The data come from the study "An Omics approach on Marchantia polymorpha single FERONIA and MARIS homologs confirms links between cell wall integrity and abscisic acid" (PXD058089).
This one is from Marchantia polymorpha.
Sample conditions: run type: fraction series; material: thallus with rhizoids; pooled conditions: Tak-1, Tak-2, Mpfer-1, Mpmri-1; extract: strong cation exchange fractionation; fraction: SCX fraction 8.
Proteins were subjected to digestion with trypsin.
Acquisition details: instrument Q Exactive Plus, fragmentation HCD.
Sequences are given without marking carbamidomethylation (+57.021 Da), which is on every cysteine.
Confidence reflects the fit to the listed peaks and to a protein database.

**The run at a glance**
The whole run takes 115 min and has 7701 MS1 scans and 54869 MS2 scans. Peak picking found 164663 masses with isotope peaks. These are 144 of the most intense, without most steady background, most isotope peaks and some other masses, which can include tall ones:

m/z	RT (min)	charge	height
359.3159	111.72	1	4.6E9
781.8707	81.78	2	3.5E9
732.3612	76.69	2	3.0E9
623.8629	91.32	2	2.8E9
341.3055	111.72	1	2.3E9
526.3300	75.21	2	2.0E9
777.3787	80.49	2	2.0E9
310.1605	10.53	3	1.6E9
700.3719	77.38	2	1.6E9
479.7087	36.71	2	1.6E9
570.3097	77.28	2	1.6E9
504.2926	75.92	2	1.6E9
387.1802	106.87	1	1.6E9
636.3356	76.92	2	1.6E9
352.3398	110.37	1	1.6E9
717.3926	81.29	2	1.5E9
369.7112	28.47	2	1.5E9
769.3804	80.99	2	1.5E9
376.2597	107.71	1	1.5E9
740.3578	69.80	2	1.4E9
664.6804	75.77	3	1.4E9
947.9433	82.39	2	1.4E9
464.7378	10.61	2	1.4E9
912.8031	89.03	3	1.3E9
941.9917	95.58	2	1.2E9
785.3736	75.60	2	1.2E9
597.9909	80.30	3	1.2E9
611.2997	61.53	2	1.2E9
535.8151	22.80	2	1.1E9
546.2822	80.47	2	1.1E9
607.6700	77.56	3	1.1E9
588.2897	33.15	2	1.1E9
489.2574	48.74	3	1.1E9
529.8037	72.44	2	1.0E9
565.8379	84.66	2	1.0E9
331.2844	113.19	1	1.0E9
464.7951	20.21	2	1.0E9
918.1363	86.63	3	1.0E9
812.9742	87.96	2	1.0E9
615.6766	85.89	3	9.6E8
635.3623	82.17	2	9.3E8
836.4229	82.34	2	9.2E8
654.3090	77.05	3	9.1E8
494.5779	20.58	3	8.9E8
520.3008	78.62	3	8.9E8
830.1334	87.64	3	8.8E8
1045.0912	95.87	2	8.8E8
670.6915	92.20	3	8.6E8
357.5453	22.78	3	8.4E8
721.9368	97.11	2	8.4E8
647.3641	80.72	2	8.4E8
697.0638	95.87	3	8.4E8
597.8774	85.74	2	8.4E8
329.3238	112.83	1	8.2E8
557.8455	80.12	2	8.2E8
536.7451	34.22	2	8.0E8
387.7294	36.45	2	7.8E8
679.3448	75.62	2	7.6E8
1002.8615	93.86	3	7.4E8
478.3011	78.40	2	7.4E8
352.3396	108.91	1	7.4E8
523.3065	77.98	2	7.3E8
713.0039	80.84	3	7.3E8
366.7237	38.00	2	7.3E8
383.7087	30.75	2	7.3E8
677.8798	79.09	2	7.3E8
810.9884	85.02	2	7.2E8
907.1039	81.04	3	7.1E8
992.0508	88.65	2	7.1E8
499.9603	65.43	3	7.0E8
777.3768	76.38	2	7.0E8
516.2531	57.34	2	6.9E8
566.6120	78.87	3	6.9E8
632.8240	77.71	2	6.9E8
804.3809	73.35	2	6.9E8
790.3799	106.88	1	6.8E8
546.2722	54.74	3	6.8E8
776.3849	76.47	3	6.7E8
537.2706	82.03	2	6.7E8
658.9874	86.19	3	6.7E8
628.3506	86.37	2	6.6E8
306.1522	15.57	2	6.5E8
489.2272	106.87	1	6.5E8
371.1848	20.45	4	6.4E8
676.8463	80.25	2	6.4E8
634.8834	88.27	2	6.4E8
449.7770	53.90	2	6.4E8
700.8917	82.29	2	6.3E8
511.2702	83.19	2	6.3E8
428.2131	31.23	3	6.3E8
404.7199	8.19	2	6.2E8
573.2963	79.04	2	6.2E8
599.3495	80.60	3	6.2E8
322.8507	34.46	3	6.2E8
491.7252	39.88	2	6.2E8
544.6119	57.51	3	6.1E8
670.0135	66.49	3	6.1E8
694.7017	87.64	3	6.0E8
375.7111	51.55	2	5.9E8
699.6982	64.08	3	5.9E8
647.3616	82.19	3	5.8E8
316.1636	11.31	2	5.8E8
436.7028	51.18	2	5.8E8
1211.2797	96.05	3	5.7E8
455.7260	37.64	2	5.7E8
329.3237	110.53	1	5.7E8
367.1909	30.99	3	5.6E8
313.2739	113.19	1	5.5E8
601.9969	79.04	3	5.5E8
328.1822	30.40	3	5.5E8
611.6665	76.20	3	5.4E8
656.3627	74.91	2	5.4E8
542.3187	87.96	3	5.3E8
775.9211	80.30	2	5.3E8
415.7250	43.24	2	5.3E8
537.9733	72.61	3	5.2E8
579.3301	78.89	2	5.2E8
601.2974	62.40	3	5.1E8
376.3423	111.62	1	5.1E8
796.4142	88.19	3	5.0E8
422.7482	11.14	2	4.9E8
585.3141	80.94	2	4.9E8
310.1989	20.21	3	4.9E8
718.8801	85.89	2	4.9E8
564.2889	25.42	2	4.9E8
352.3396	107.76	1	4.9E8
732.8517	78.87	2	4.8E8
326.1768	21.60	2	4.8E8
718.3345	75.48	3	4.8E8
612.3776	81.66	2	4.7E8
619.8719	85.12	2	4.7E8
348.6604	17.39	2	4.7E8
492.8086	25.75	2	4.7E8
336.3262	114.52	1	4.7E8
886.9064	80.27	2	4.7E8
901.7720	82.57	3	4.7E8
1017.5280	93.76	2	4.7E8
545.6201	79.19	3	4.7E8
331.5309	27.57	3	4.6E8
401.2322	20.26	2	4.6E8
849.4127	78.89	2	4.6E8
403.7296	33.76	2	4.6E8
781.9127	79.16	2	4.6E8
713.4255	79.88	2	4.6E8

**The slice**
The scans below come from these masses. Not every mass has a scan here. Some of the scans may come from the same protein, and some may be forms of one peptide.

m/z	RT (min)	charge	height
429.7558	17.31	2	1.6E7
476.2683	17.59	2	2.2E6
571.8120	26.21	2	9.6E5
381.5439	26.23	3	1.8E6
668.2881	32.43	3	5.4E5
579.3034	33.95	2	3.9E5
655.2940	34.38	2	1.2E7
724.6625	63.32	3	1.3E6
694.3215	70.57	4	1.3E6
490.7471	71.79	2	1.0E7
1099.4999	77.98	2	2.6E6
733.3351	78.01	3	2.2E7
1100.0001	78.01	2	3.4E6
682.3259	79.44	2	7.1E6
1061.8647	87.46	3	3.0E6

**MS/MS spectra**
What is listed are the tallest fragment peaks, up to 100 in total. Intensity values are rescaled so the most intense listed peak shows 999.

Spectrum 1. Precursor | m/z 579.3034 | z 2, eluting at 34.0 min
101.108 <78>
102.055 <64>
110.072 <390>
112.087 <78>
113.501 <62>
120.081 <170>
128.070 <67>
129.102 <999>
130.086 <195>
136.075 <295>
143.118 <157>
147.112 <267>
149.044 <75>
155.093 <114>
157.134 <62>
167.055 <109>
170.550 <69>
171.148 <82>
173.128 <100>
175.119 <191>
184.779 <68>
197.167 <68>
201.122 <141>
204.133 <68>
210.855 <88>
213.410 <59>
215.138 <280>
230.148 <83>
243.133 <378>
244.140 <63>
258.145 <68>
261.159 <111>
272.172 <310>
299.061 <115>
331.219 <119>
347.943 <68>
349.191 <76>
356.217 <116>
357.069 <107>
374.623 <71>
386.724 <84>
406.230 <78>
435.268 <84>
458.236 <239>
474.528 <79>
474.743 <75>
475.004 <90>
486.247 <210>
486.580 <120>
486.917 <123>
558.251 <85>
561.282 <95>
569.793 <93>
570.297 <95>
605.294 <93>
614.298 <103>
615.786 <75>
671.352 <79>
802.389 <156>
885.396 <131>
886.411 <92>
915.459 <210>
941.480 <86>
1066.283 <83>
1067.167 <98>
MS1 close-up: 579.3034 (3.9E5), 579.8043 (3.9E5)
Identified fragments: 147.112 -> y1 | 406.230 -> y4 | 671.352 -> y6 | 802.389 -> y7 | 915.459 -> y8 | 458.236 -> y8 2+ | 243.133 -> b2 | 356.217 -> b3 | 129.102 -> y1-H2O | 130.086 -> y1-NH3 | 215.138 -> a2 | 570.297 -> p-H2O 2+ | 101.108 -> immonium K | 102.055 -> immonium E | 110.072 -> immonium H
Possible peptides: {"LELMQHATSK": "85%"}
Protein: Glutamine-dependent NAD(+) synthetase (Mp_6g02650, A0AAF6BMU8)

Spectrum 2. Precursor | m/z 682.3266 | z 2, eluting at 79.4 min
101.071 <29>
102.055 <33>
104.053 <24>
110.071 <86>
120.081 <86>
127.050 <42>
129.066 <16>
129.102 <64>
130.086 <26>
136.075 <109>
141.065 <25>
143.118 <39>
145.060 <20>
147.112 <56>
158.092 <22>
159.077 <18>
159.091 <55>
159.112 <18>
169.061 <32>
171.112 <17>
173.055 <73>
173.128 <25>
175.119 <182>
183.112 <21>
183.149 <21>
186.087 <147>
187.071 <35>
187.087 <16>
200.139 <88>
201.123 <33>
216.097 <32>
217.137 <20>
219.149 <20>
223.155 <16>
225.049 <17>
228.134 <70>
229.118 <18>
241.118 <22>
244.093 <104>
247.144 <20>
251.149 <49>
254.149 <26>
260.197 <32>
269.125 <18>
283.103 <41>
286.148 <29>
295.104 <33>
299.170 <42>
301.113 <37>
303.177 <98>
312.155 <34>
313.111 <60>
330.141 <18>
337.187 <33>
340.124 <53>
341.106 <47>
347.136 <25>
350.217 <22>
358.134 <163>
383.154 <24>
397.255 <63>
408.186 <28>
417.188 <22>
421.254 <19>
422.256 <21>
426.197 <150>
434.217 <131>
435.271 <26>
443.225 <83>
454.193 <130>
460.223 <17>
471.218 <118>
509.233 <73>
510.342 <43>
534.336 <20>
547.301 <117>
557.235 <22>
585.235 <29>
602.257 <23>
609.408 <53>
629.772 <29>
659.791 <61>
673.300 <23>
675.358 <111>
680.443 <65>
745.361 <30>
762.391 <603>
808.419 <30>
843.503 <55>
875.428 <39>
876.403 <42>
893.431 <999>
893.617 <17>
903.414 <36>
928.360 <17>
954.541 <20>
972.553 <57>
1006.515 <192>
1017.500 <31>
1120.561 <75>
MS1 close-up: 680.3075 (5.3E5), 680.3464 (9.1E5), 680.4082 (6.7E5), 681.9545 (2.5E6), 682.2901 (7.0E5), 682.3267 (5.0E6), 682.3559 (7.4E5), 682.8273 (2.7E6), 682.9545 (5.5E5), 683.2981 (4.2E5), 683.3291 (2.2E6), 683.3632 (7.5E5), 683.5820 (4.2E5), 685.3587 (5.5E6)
Identified fragments: 175.119 -> y1 | 303.177 -> y2 | 434.217 -> y3 | 547.301 -> y4 | 675.358 -> y5 | 762.391 -> y6 | 893.431 -> y7 | 1006.515 -> y8 | 1120.561 -> y9 | 173.055 -> b2 | 244.093 -> b3 | 358.134 -> b4 | 471.218 -> b5 | 602.257 -> b6 | 158.092 -> y1-NH3 | 286.148 -> y2-NH3 | 417.188 -> y3-NH3 | 745.361 -> y6-NH3 | 875.428 -> y7-H2O | 876.403 -> y7-NH3 | 340.124 -> b4-H2O | 341.106 -> b4-NH3 | 454.193 -> b5-NH3 | 585.235 -> b6-NH3 | 145.060 -> a2 | 216.097 -> a3 | 330.141 -> a4 | 443.225 -> a5 | 159.077 -> int DA-CO | 186.087 -> int AN | 187.071 -> int DA | 200.139 -> int NI-CO | 228.134 -> int NI | 299.170 -> int ANI | 301.113 -> int DAN | 347.136 -> int MSQ | 460.223 -> int IMSQ | 101.071 -> immonium Q | 104.053 -> immonium M
Possible peptides: {"GDANIMSQLMQR": "99%"}
Protein: DNA damage-inducible protein 1 (AXG93_3825s1150, A0A176WA46)

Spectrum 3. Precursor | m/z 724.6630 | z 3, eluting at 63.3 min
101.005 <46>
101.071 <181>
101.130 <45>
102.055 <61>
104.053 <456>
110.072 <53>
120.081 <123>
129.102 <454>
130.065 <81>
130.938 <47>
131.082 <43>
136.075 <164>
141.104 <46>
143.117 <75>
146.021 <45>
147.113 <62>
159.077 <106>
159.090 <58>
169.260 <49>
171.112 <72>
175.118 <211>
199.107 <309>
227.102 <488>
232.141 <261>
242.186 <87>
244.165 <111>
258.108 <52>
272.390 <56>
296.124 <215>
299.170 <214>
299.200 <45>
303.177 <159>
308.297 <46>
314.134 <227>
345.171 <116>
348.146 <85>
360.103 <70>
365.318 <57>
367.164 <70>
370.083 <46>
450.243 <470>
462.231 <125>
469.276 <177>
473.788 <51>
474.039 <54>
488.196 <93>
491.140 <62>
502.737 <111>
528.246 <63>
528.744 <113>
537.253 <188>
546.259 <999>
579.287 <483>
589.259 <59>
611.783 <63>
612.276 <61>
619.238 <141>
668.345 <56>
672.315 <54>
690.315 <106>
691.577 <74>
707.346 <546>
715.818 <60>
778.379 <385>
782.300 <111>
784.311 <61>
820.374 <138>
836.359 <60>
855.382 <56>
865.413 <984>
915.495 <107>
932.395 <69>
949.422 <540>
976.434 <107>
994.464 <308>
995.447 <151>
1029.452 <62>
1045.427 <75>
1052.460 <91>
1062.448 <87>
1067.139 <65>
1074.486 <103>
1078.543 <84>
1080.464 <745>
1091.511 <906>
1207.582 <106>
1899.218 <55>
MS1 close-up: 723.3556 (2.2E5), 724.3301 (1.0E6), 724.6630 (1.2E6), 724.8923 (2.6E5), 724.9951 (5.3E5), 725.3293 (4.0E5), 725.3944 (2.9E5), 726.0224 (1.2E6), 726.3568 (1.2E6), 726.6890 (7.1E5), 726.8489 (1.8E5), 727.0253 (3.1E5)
Identified fragments: 175.118 -> y1 | 232.141 -> y2 | 303.177 -> y3 | 450.243 -> y4 | 579.287 -> y5 | 707.346 -> y6 | 778.379 -> y7 | 865.413 -> y8 | 994.464 -> y9 | 1091.511 -> y10 | 546.259 -> y10 2+ | 611.783 -> y11 2+ | 855.382 -> y15 2+ | 1029.452 -> y18 2+ | 171.112 -> b2 | 299.170 -> b3 | 462.231 -> b4 | 820.374 -> b7 | 949.422 -> b8 | 1080.464 -> b9 | 589.259 -> b10 2+ | 690.315 -> y6-NH3 | 345.171 -> y6-H2O 2+ | 976.434 -> y9-H2O | 1074.486 -> y10-NH3 | 537.253 -> y10-H2O 2+ | 932.395 -> b8-NH3 | 1062.448 -> b9-H2O | 143.117 -> a2 | 131.082 -> int SA-CO | 159.077 -> int SA | 199.107 -> int PE-CO | 227.102 -> int PE | 258.108 -> int QE | 296.124 -> int PES-H2O | 314.134 -> int PES | 360.103 -> int DDE | 488.196 -> int KDDE | 491.140 -> int DDEM | 101.071 -> immonium Q | 102.055 -> immonium E | 104.053 -> immonium M | 120.081 -> immonium F | 136.075 -> immonium Y
Possible peptides: {"IGQYKDDEMPESAQEFAGR selected as M+1": "99%"}
Protein: Glutamine-dependent NAD(+) synthetase (Mp_6g02650, A0AAF6BMU8)

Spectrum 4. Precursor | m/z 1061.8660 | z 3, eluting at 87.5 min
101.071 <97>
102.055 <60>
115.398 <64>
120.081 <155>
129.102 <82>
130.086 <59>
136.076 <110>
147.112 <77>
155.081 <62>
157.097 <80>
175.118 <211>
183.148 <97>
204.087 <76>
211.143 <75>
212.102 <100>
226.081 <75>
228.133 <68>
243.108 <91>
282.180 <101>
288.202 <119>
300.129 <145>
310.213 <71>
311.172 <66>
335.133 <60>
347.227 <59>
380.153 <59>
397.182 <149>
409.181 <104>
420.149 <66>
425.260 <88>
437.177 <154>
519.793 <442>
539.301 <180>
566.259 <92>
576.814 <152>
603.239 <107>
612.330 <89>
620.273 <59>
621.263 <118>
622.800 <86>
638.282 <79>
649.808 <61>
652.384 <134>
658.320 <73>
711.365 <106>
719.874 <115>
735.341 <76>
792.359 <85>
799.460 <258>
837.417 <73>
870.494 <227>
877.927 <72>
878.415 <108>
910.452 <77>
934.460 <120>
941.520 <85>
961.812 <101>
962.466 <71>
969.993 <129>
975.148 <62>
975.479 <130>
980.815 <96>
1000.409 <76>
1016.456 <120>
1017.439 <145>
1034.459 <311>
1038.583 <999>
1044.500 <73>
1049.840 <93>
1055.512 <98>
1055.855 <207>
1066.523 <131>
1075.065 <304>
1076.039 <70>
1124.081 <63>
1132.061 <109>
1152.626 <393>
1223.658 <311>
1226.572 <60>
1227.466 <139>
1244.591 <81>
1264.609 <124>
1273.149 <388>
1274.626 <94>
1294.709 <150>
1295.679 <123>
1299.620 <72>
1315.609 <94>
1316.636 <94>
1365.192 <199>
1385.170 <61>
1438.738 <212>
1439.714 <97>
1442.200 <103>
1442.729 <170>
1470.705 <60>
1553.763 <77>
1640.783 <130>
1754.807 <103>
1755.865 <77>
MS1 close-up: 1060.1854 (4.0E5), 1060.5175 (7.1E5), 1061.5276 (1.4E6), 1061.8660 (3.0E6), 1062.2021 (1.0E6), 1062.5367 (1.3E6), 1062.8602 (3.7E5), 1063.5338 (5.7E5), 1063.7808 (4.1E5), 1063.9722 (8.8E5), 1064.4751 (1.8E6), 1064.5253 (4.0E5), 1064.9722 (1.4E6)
Identified fragments: 175.118 -> y1 | 288.202 -> y2 | 425.260 -> y3 | 539.301 -> y4 | 652.384 -> y5 | 799.460 -> y6 | 870.494 -> y7 | 941.520 -> y8 | 1038.583 -> y9 | 519.793 -> y9 2+ | 1152.626 -> y10 | 576.814 -> y10 2+ | 1223.658 -> y11 | 612.330 -> y11 2+ | 1294.709 -> y12 | 1438.738 -> y14 | 719.874 -> y14 2+ | 1553.763 -> y15 | 1640.783 -> y16 | 877.927 -> y17 2+ | 934.460 -> y18 2+ | 969.993 -> y19 2+ | 1075.065 -> y21 2+ | 1132.061 -> y22 2+ | 1273.149 -> y25 2+ | 1316.636 -> y26 2+ | 1365.192 -> y27 2+ | 1442.200 -> y29 2+ | 961.812 -> y29 3+ | 1470.705 -> y30 2+ | 243.108 -> b2 | 300.129 -> b3 | 397.182 -> b4 | 638.282 -> b7 | 735.341 -> b8 | 1034.459 -> b11 | 1244.591 -> b13 | 1315.609 -> b14 | 711.365 -> y14-NH3 2+ | 1066.523 -> y21-NH3 2+ | 1264.609 -> y25-NH3 2+ | 1385.170 -> y28-NH3 2+ | 226.081 -> b2-NH3 | 380.153 -> b4-NH3 | 437.177 -> b5-NH3 | 620.273 -> b7-H2O | 621.263 -> b7-NH3 | 1016.456 -> b11-H2O | 1017.439 -> b11-NH3 | 1226.572 -> b13-H2O | 101.071 -> a1 | 1055.512 -> p-H2O 3+ | 1055.855 -> p-NH3 3+ | 155.081 -> int GP | 183.148 -> int PL-CO | 211.143 -> int PL | 212.102 -> int PN | 228.133 -> int LN | 282.180 -> int PLA | 120.081 -> immonium F
Possible peptides: {"QNGPGPSPNANPLALNSDGSAANPAAFLNHLR selected as M+1": "99%"}
Protein: DNA damage-inducible protein 1 (AXG93_3825s1150, A0A176WA46)

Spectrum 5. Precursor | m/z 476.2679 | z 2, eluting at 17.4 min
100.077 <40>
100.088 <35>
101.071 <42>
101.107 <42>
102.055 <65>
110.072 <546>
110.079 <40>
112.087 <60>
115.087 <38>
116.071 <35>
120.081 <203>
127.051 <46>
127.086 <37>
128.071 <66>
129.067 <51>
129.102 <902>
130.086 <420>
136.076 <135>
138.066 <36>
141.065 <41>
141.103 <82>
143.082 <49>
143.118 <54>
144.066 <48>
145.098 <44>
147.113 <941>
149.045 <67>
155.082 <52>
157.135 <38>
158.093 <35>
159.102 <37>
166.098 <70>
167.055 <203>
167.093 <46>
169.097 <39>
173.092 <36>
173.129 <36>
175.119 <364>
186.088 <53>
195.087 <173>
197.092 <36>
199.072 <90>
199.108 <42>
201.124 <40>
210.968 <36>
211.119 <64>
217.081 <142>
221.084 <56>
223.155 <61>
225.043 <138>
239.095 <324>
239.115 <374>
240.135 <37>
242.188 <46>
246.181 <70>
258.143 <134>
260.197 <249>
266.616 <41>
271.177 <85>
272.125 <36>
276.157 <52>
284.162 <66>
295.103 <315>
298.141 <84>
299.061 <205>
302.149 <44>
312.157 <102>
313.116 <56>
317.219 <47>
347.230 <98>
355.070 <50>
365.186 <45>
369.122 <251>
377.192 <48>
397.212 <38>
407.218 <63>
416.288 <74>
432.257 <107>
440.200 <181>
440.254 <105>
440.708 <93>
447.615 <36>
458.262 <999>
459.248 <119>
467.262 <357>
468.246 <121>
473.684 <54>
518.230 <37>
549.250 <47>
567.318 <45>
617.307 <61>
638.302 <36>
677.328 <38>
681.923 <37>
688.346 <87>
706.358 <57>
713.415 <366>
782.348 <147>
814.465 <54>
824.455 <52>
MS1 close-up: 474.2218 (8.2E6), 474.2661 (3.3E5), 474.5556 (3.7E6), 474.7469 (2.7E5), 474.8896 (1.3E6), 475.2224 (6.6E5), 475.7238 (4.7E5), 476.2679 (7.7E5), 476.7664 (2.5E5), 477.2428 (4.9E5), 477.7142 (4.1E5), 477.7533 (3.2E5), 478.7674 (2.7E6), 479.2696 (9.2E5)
Identified fragments: 147.113 -> y1 | 246.181 -> y2 | 317.219 -> y3 | 416.288 -> y4 | 713.415 -> y7 | 814.465 -> y8 | 239.115 -> b2 | 706.358 -> b7 | 129.102 -> y1-H2O | 130.086 -> y1-NH3 | 518.230 -> b5-H2O | 617.307 -> b6-H2O | 688.346 -> b7-H2O | 211.119 -> a2 | 467.262 -> p-H2O 2+ | 298.141 -> int PAE | 397.212 -> int PAEV | 468.246 -> int PAEVA | 567.318 -> int PAEVAV | 101.107 -> immonium K | 102.055 -> immonium E | 110.072 -> immonium H
Possible peptides: {"HTPAEVAVK": "99%"}
Protein: Glutamine-dependent NAD(+) synthetase (Mp_6g02650, A0AAF6BMU8)

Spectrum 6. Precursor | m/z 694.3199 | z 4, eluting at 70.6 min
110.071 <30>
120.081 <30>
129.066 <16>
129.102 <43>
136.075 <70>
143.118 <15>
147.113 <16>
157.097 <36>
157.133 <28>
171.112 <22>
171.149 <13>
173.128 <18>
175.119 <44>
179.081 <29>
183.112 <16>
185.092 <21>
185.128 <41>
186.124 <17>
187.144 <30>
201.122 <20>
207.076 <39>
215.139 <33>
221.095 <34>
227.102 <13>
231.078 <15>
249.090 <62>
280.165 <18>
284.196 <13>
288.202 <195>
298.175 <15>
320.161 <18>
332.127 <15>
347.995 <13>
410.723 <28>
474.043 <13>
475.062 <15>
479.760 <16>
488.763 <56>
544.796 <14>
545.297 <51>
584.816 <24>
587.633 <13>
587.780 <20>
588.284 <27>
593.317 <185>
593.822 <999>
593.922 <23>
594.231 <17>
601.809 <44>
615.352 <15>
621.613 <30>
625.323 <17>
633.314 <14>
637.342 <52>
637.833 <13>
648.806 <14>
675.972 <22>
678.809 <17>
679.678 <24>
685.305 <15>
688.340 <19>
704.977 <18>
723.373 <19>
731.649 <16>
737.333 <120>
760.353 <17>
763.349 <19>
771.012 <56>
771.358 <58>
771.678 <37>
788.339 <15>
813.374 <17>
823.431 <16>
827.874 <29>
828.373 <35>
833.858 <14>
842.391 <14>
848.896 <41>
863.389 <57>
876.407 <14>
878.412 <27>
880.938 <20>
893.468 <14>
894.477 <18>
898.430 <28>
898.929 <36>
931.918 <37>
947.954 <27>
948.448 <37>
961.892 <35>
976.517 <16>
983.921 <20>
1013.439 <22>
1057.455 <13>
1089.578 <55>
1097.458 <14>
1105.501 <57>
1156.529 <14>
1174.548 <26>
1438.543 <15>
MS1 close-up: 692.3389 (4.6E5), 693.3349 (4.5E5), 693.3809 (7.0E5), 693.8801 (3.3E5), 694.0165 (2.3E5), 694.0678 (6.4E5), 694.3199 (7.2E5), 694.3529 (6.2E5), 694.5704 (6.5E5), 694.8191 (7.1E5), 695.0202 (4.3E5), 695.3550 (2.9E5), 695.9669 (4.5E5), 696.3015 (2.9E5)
Identified fragments: 175.119 -> y1 | 288.202 -> y2 | 410.723 -> y6 2+ | 827.874 -> y13 2+ | 863.389 -> y14 2+ | 931.918 -> y15 2+ | 621.613 -> y15 3+ | 1013.439 -> y16 2+ | 675.972 -> y16 3+ | 704.977 -> y17 3+ | 1105.501 -> y18 2+ | 737.333 -> y18 3+ | 771.012 -> y19 3+ | 842.391 -> y21 3+ | 249.090 -> b2 | 185.092 -> b2-CH4SO | 231.078 -> b2-H2O | 332.127 -> b3-H2O | 221.095 -> a2 | 110.071 -> immonium H | 120.081 -> immonium F | 136.075 -> immonium Y | 828.373 -> y13 2+ iso1
Possible peptides: {"M[Oxidation]TTLTPSYHAENYSPEDNRFDLR selected as M+1": "99%"}
Protein: Glutamine-dependent NAD(+) synthetase (Mp_6g02650, A0AAF6BMU8)

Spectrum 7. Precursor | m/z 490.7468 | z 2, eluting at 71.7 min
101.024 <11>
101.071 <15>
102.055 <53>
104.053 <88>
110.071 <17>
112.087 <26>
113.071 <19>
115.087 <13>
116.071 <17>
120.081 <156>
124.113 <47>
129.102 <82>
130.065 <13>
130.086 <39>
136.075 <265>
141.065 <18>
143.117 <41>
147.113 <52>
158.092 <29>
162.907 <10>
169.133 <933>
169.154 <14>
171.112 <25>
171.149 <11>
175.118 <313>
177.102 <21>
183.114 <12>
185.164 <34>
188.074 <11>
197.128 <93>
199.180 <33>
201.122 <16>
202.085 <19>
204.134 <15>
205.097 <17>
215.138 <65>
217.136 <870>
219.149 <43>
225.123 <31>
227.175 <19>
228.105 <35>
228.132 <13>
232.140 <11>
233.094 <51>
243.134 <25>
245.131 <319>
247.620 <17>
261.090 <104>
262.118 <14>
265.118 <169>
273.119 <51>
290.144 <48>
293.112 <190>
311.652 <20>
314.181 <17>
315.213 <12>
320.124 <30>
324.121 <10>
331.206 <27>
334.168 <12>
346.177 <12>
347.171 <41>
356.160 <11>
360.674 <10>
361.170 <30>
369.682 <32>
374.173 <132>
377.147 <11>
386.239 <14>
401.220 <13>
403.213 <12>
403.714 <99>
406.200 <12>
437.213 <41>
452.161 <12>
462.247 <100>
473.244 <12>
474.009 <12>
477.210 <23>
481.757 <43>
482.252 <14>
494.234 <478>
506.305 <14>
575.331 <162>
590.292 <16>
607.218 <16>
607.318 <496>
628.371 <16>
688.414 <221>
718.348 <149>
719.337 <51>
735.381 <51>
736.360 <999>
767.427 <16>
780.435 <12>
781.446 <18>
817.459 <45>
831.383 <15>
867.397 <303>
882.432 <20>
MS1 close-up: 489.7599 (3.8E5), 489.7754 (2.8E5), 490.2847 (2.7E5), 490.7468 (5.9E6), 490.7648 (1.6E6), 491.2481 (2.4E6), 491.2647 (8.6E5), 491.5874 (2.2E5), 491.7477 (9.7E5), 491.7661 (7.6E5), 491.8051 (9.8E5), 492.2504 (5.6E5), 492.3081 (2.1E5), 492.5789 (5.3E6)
Identified fragments: 175.118 -> y1 | 290.144 -> y2 | 437.213 -> y3 | 494.234 -> y4 | 247.620 -> y4 2+ | 607.318 -> y5 | 736.360 -> y6 | 867.397 -> y7 | 245.131 -> b2 | 374.173 -> b3 | 158.092 -> y1-NH3 | 273.119 -> y2-NH3 | 477.210 -> y4-NH3 | 590.292 -> y5-NH3 | 718.348 -> y6-H2O | 719.337 -> y6-NH3 | 356.160 -> b3-H2O | 217.136 -> a2 | 346.177 -> a3 | 143.117 -> int LG-CO | 171.112 -> int LG | 177.102 -> int GF-CO | 205.097 -> int GF | 215.138 -> int EL-CO | 225.123 -> int EL-H2O | 233.094 -> int ME-CO | 243.134 -> int EL | 261.090 -> int ME | 320.124 -> int GFD | 102.055 -> immonium E | 104.053 -> immonium M | 112.087 -> immonium R-NH3 | 120.081 -> immonium F
Possible peptides: {"LMELGFDR": "99%"}
Protein: DNA damage-inducible protein 1 (AXG93_3825s1150, A0A176WA46)

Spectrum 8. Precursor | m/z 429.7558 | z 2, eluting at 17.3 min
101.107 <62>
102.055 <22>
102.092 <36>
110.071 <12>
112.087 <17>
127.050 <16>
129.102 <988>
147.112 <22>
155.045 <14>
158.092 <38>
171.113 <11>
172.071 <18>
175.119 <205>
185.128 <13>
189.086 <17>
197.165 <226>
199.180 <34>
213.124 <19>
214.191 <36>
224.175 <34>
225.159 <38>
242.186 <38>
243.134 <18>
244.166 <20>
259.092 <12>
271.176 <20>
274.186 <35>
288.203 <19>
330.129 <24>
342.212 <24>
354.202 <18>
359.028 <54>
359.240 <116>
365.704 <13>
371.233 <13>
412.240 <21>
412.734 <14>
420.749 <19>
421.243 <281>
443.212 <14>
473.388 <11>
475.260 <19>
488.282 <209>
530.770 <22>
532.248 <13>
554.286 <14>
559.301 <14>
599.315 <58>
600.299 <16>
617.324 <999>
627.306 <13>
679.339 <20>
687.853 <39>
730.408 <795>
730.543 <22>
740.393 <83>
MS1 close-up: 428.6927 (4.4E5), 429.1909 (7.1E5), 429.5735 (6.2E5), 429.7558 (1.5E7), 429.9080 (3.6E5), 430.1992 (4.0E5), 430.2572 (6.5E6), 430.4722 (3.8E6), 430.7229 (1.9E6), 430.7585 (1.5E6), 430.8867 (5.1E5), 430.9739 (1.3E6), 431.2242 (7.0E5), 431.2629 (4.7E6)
Identified fragments: 175.119 -> y1 | 288.203 -> y2 | 359.240 -> y3 | 488.282 -> y4 | 617.324 -> y5 | 730.408 -> y6 | 365.704 -> y6 2+ | 242.186 -> b2 | 158.092 -> y1-NH3 | 271.176 -> y2-NH3 | 342.212 -> y3-NH3 | 599.315 -> y5-H2O | 600.299 -> y5-NH3 | 224.175 -> b2-H2O | 225.159 -> b2-NH3 | 354.202 -> b3-NH3 | 554.286 -> b5-NH3 | 101.107 -> a1 | 214.191 -> a2 | 420.749 -> p-H2O 2+ | 421.243 -> p-NH3 2+ | 185.128 -> int AI | 243.134 -> int IE | 259.092 -> int EE | 330.129 -> int EEA | 443.212 -> int IEEA | 102.055 -> immonium E | 112.087 -> immonium R-NH3
Possible peptides: {"KIEEAIR": "95%"}
Protein: DNA damage-inducible protein 1 (AXG93_3825s1150, A0A176WA46)

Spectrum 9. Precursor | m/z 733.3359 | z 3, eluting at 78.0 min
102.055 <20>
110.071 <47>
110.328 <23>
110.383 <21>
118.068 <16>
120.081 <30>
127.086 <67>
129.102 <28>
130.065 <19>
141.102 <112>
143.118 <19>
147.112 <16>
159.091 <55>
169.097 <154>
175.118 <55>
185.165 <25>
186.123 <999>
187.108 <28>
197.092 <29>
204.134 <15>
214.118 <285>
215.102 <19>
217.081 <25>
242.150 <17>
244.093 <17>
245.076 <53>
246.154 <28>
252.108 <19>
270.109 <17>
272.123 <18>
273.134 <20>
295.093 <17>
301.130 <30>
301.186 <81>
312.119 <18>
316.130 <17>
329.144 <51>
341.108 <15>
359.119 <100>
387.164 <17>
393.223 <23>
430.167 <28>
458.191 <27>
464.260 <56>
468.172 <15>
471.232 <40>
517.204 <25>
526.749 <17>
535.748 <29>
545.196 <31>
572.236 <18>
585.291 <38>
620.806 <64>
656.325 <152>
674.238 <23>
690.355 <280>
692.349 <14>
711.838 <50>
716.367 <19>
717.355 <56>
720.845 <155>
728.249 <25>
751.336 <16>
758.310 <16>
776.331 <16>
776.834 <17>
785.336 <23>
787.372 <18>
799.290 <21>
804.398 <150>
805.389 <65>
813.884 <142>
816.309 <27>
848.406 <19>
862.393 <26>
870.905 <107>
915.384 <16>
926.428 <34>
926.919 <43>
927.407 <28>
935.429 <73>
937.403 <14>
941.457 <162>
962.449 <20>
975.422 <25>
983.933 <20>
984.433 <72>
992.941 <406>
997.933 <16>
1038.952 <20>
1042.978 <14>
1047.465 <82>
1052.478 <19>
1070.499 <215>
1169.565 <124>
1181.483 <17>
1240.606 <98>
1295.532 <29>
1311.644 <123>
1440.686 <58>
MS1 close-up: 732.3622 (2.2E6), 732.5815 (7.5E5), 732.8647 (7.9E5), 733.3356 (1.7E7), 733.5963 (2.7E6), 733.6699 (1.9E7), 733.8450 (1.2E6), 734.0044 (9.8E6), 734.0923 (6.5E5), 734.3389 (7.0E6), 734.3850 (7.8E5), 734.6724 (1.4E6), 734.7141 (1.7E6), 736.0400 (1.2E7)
Identified fragments: 175.118 -> y1 | 246.154 -> y2 | 393.223 -> y3 | 464.260 -> y4 | 690.355 -> y6 | 804.398 -> y7 | 941.457 -> y8 | 471.232 -> y8 2+ | 1070.499 -> y9 | 535.748 -> y9 2+ | 1169.565 -> y10 | 585.291 -> y10 2+ | 1240.606 -> y11 | 620.806 -> y11 2+ | 1311.644 -> y12 | 656.325 -> y12 2+ | 1440.686 -> y13 | 720.845 -> y13 2+ | 813.884 -> y14 2+ | 870.905 -> y15 2+ | 935.429 -> y16 2+ | 992.941 -> y17 2+ | 214.118 -> b2 | 329.144 -> b3 | 458.191 -> b4 | 572.236 -> b5 | 758.310 -> b6 | 787.372 -> y7-NH3 | 526.749 -> y9-H2O 2+ | 711.838 -> y13-H2O 2+ | 862.393 -> y15-NH3 2+ | 926.428 -> y16-H2O 2+ | 926.919 -> y16-NH3 2+ | 983.933 -> y17-H2O 2+ | 984.433 -> y17-NH3 2+ | 197.092 -> b2-NH3 | 312.119 -> b3-NH3 | 186.123 -> a2 | 187.108 -> int VD-CO | 215.102 -> int VD | 217.081 -> int DE-CO | 242.150 -> int AAV | 244.093 -> int EN | 245.076 -> int DE | 252.108 -> int HN | 272.123 -> int EAA | 273.134 -> int NW-CO | 301.130 -> int NW | 316.130 -> int WE | 341.108 -> int DEN-H2O | 359.119 -> int DEN | 387.164 -> int WEA | 545.196 -> int DENW | 102.055 -> immonium E | 110.071 -> immonium H | 120.081 -> immonium F | 159.091 -> immonium W
Possible peptides: {"NVDENWEAAVEHNPEAFAR": "99%"}
Protein: DNA damage-inducible protein 1 (AXG93_3825s1150, A0A176WA46)

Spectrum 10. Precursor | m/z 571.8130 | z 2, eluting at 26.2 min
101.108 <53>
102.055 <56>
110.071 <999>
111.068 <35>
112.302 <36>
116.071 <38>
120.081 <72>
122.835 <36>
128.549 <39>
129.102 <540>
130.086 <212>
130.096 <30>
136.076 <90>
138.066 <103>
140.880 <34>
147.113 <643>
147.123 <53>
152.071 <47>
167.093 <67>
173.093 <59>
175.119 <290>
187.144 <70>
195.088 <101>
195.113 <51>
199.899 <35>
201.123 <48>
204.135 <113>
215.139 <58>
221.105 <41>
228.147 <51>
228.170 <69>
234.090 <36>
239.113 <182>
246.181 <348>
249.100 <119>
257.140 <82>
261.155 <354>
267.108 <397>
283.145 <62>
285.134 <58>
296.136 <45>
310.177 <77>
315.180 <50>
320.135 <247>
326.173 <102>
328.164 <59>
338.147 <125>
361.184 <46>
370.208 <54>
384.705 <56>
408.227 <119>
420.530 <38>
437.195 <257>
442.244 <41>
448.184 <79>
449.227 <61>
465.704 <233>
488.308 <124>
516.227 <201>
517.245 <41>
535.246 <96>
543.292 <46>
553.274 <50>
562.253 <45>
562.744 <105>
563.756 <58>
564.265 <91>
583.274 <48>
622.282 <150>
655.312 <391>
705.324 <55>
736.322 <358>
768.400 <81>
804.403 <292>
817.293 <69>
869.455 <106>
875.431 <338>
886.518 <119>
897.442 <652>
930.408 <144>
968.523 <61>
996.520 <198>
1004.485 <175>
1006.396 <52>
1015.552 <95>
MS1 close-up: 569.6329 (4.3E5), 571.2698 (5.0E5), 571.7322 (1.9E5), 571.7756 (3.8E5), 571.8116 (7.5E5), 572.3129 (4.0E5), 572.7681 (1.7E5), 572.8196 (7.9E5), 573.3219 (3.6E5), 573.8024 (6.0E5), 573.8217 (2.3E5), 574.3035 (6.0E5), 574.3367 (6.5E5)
Identified fragments: 147.113 -> y1 | 246.181 -> y2 | 488.308 -> y4 | 228.147 -> b2 | 315.180 -> b3 | 655.312 -> b6 | 328.164 -> b6 2+ | 768.400 -> b7 | 384.705 -> b7 2+ | 897.442 -> b8 | 449.227 -> b8 2+ | 996.520 -> b9 | 129.102 -> y1-H2O | 130.086 -> y1-NH3 | 228.170 -> y2-H2O | 869.455 -> a8 | 968.523 -> a9 | 583.274 -> int PQDLE | 101.108 -> immonium K | 102.055 -> immonium E
Possible peptides: {"ARSPQDLEVK": "99%"}
Protein: DNA damage-inducible protein 1 (AXG93_3825s1150, A0A176WA46)

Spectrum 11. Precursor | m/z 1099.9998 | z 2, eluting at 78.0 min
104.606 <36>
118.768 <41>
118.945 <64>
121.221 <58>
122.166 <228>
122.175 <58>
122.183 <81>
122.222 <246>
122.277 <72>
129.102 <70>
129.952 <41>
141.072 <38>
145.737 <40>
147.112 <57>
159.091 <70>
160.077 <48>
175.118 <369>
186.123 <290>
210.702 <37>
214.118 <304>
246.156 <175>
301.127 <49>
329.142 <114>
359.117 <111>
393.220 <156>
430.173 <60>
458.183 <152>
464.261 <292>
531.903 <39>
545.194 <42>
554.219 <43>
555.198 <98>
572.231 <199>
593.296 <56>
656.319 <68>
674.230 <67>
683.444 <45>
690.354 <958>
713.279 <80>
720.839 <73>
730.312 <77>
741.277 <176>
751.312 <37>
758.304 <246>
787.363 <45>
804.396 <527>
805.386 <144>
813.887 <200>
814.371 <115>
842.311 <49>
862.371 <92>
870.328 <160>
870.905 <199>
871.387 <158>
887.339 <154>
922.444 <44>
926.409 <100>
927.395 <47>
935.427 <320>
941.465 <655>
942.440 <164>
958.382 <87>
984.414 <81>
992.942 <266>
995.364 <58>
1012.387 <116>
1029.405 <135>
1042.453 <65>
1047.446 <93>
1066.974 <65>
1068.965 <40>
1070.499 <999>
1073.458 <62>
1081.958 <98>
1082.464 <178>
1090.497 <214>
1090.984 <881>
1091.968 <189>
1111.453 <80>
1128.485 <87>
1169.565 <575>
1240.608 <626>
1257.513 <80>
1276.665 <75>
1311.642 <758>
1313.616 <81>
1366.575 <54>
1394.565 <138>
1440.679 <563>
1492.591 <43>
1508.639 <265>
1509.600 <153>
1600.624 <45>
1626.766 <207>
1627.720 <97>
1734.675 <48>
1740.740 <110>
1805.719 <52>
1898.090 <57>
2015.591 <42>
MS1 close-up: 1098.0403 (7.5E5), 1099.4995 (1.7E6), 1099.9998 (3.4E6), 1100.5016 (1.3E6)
Identified fragments: 175.118 -> y1 | 246.156 -> y2 | 393.220 -> y3 | 464.261 -> y4 | 593.296 -> y5 | 690.354 -> y6 | 804.396 -> y7 | 941.465 -> y8 | 1070.499 -> y9 | 1169.565 -> y10 | 1240.608 -> y11 | 1311.642 -> y12 | 656.319 -> y12 2+ | 1440.679 -> y13 | 720.839 -> y13 2+ | 1626.766 -> y14 | 813.887 -> y14 2+ | 870.905 -> y15 2+ | 935.427 -> y16 2+ | 992.942 -> y17 2+ | 214.118 -> b2 | 329.142 -> b3 | 458.183 -> b4 | 572.231 -> b5 | 758.304 -> b6 | 887.339 -> b7 | 958.382 -> b8 | 1128.485 -> b10 | 1257.513 -> b11 | 1508.639 -> b13 | 787.363 -> y7-NH3 | 805.386 -> y14-NH3 2+ | 926.409 -> y16-H2O 2+ | 984.414 -> y17-NH3 2+ | 554.219 -> b5-H2O | 555.198 -> b5-NH3 | 741.277 -> b6-NH3 | 870.328 -> b7-NH3 | 1012.387 -> b9-NH3 | 1111.453 -> b10-NH3 | 186.123 -> a2 | 730.312 -> a6 | 1090.497 -> p-H2O 2+ | 1090.984 -> p-NH3 2+ | 301.127 -> int NW | 359.117 -> int DEN | 430.173 -> int ENW | 545.194 -> int DENW | 159.091 -> immonium W
Possible peptides: {"NVDENWEAAVEHNPEAFAR selected as M+1": "99%"}
Protein: DNA damage-inducible protein 1 (AXG93_3825s1150, A0A176WA46)

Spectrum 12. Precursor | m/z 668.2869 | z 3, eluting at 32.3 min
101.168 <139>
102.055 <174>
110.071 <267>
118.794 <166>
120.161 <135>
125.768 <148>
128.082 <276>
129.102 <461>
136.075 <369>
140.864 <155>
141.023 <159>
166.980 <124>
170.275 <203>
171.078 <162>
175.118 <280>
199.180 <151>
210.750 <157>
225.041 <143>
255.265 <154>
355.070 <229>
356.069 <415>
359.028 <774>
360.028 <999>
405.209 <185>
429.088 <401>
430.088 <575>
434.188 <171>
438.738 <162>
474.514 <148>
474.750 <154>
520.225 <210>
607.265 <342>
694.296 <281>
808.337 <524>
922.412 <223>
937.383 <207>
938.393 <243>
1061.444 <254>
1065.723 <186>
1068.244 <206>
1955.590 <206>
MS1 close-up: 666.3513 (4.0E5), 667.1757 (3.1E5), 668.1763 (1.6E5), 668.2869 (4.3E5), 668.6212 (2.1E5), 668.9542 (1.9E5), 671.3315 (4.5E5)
Identified fragments: 175.118 -> y1 | 405.209 -> y3 | 607.265 -> y5 | 694.296 -> y6 | 808.337 -> y7 | 937.383 -> y8 | 922.412 -> b7 | 199.180 -> a2 | 102.055 -> immonium E | 110.071 -> immonium H | 136.075 -> immonium Y | 938.393 -> y8 iso1
Possible peptides: {"LLHTM[Oxidation]YM[Oxidation]GSENSSDETR": "90%"}
Protein: Glutamine-dependent NAD(+) synthetase (Mp_6g02650, A0AAF6BMU8)

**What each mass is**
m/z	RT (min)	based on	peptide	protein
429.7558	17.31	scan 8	KIEEAIR	DNA damage-inducible protein 1 (A0A176WA46)
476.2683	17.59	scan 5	HTPAEVAVK	Glutamine-dependent NAD(+) synthetase (A0AAF6BMU8)
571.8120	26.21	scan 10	ARSPQDLEVK	DNA damage-inducible protein 1 (A0A176WA46)
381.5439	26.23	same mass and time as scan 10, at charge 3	ARSPQDLEVK	DNA damage-inducible protein 1 (A0A176WA46)
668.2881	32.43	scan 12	LLHTM[Oxidation]YM[Oxidation]GSENSSDETR	Glutamine-dependent NAD(+) synthetase (A0AAF6BMU8)
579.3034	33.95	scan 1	LELMQHATSK	Glutamine-dependent NAD(+) synthetase (A0AAF6BMU8)
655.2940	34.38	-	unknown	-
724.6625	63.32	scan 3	IGQYKDDEMPESAQEFAGR selected as M+1	Glutamine-dependent NAD(+) synthetase (A0AAF6BMU8)
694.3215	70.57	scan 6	M[Oxidation]TTLTPSYHAENYSPEDNRFDLR selected as M+1	Glutamine-dependent NAD(+) synthetase (A0AAF6BMU8)
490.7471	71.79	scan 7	LMELGFDR	DNA damage-inducible protein 1 (A0A176WA46)
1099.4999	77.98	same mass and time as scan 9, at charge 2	NVDENWEAAVEHNPEAFAR	DNA damage-inducible protein 1 (A0A176WA46)
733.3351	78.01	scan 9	NVDENWEAAVEHNPEAFAR	DNA damage-inducible protein 1 (A0A176WA46)
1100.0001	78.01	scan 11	NVDENWEAAVEHNPEAFAR selected as M+1	DNA damage-inducible protein 1 (A0A176WA46)
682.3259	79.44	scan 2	GDANIMSQLMQR	DNA damage-inducible protein 1 (A0A176WA46)
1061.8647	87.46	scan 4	QNGPGPSPNANPLALNSDGSAANPAAFLNHLR selected as M+1	DNA damage-inducible protein 1 (A0A176WA46)

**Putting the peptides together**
- Scans 1, 3, 5, 6 and 12: 5 peptides of Glutamine-dependent NAD(+) synthetase (Mp_6g02650, A0AAF6BMU8). These scans cover residues 212-221, 395-430, 628-636 and 651-673 of its 737 residues.
- Scans 2, 4, 7, 8, 9, 10 and 11: 6 peptides of DNA damage-inducible protein 1 (AXG93_3825s1150, A0A176WA46). These scans cover residues 168-211, 260-266, 269-287, 421-430 and 434-441 of its 465 residues.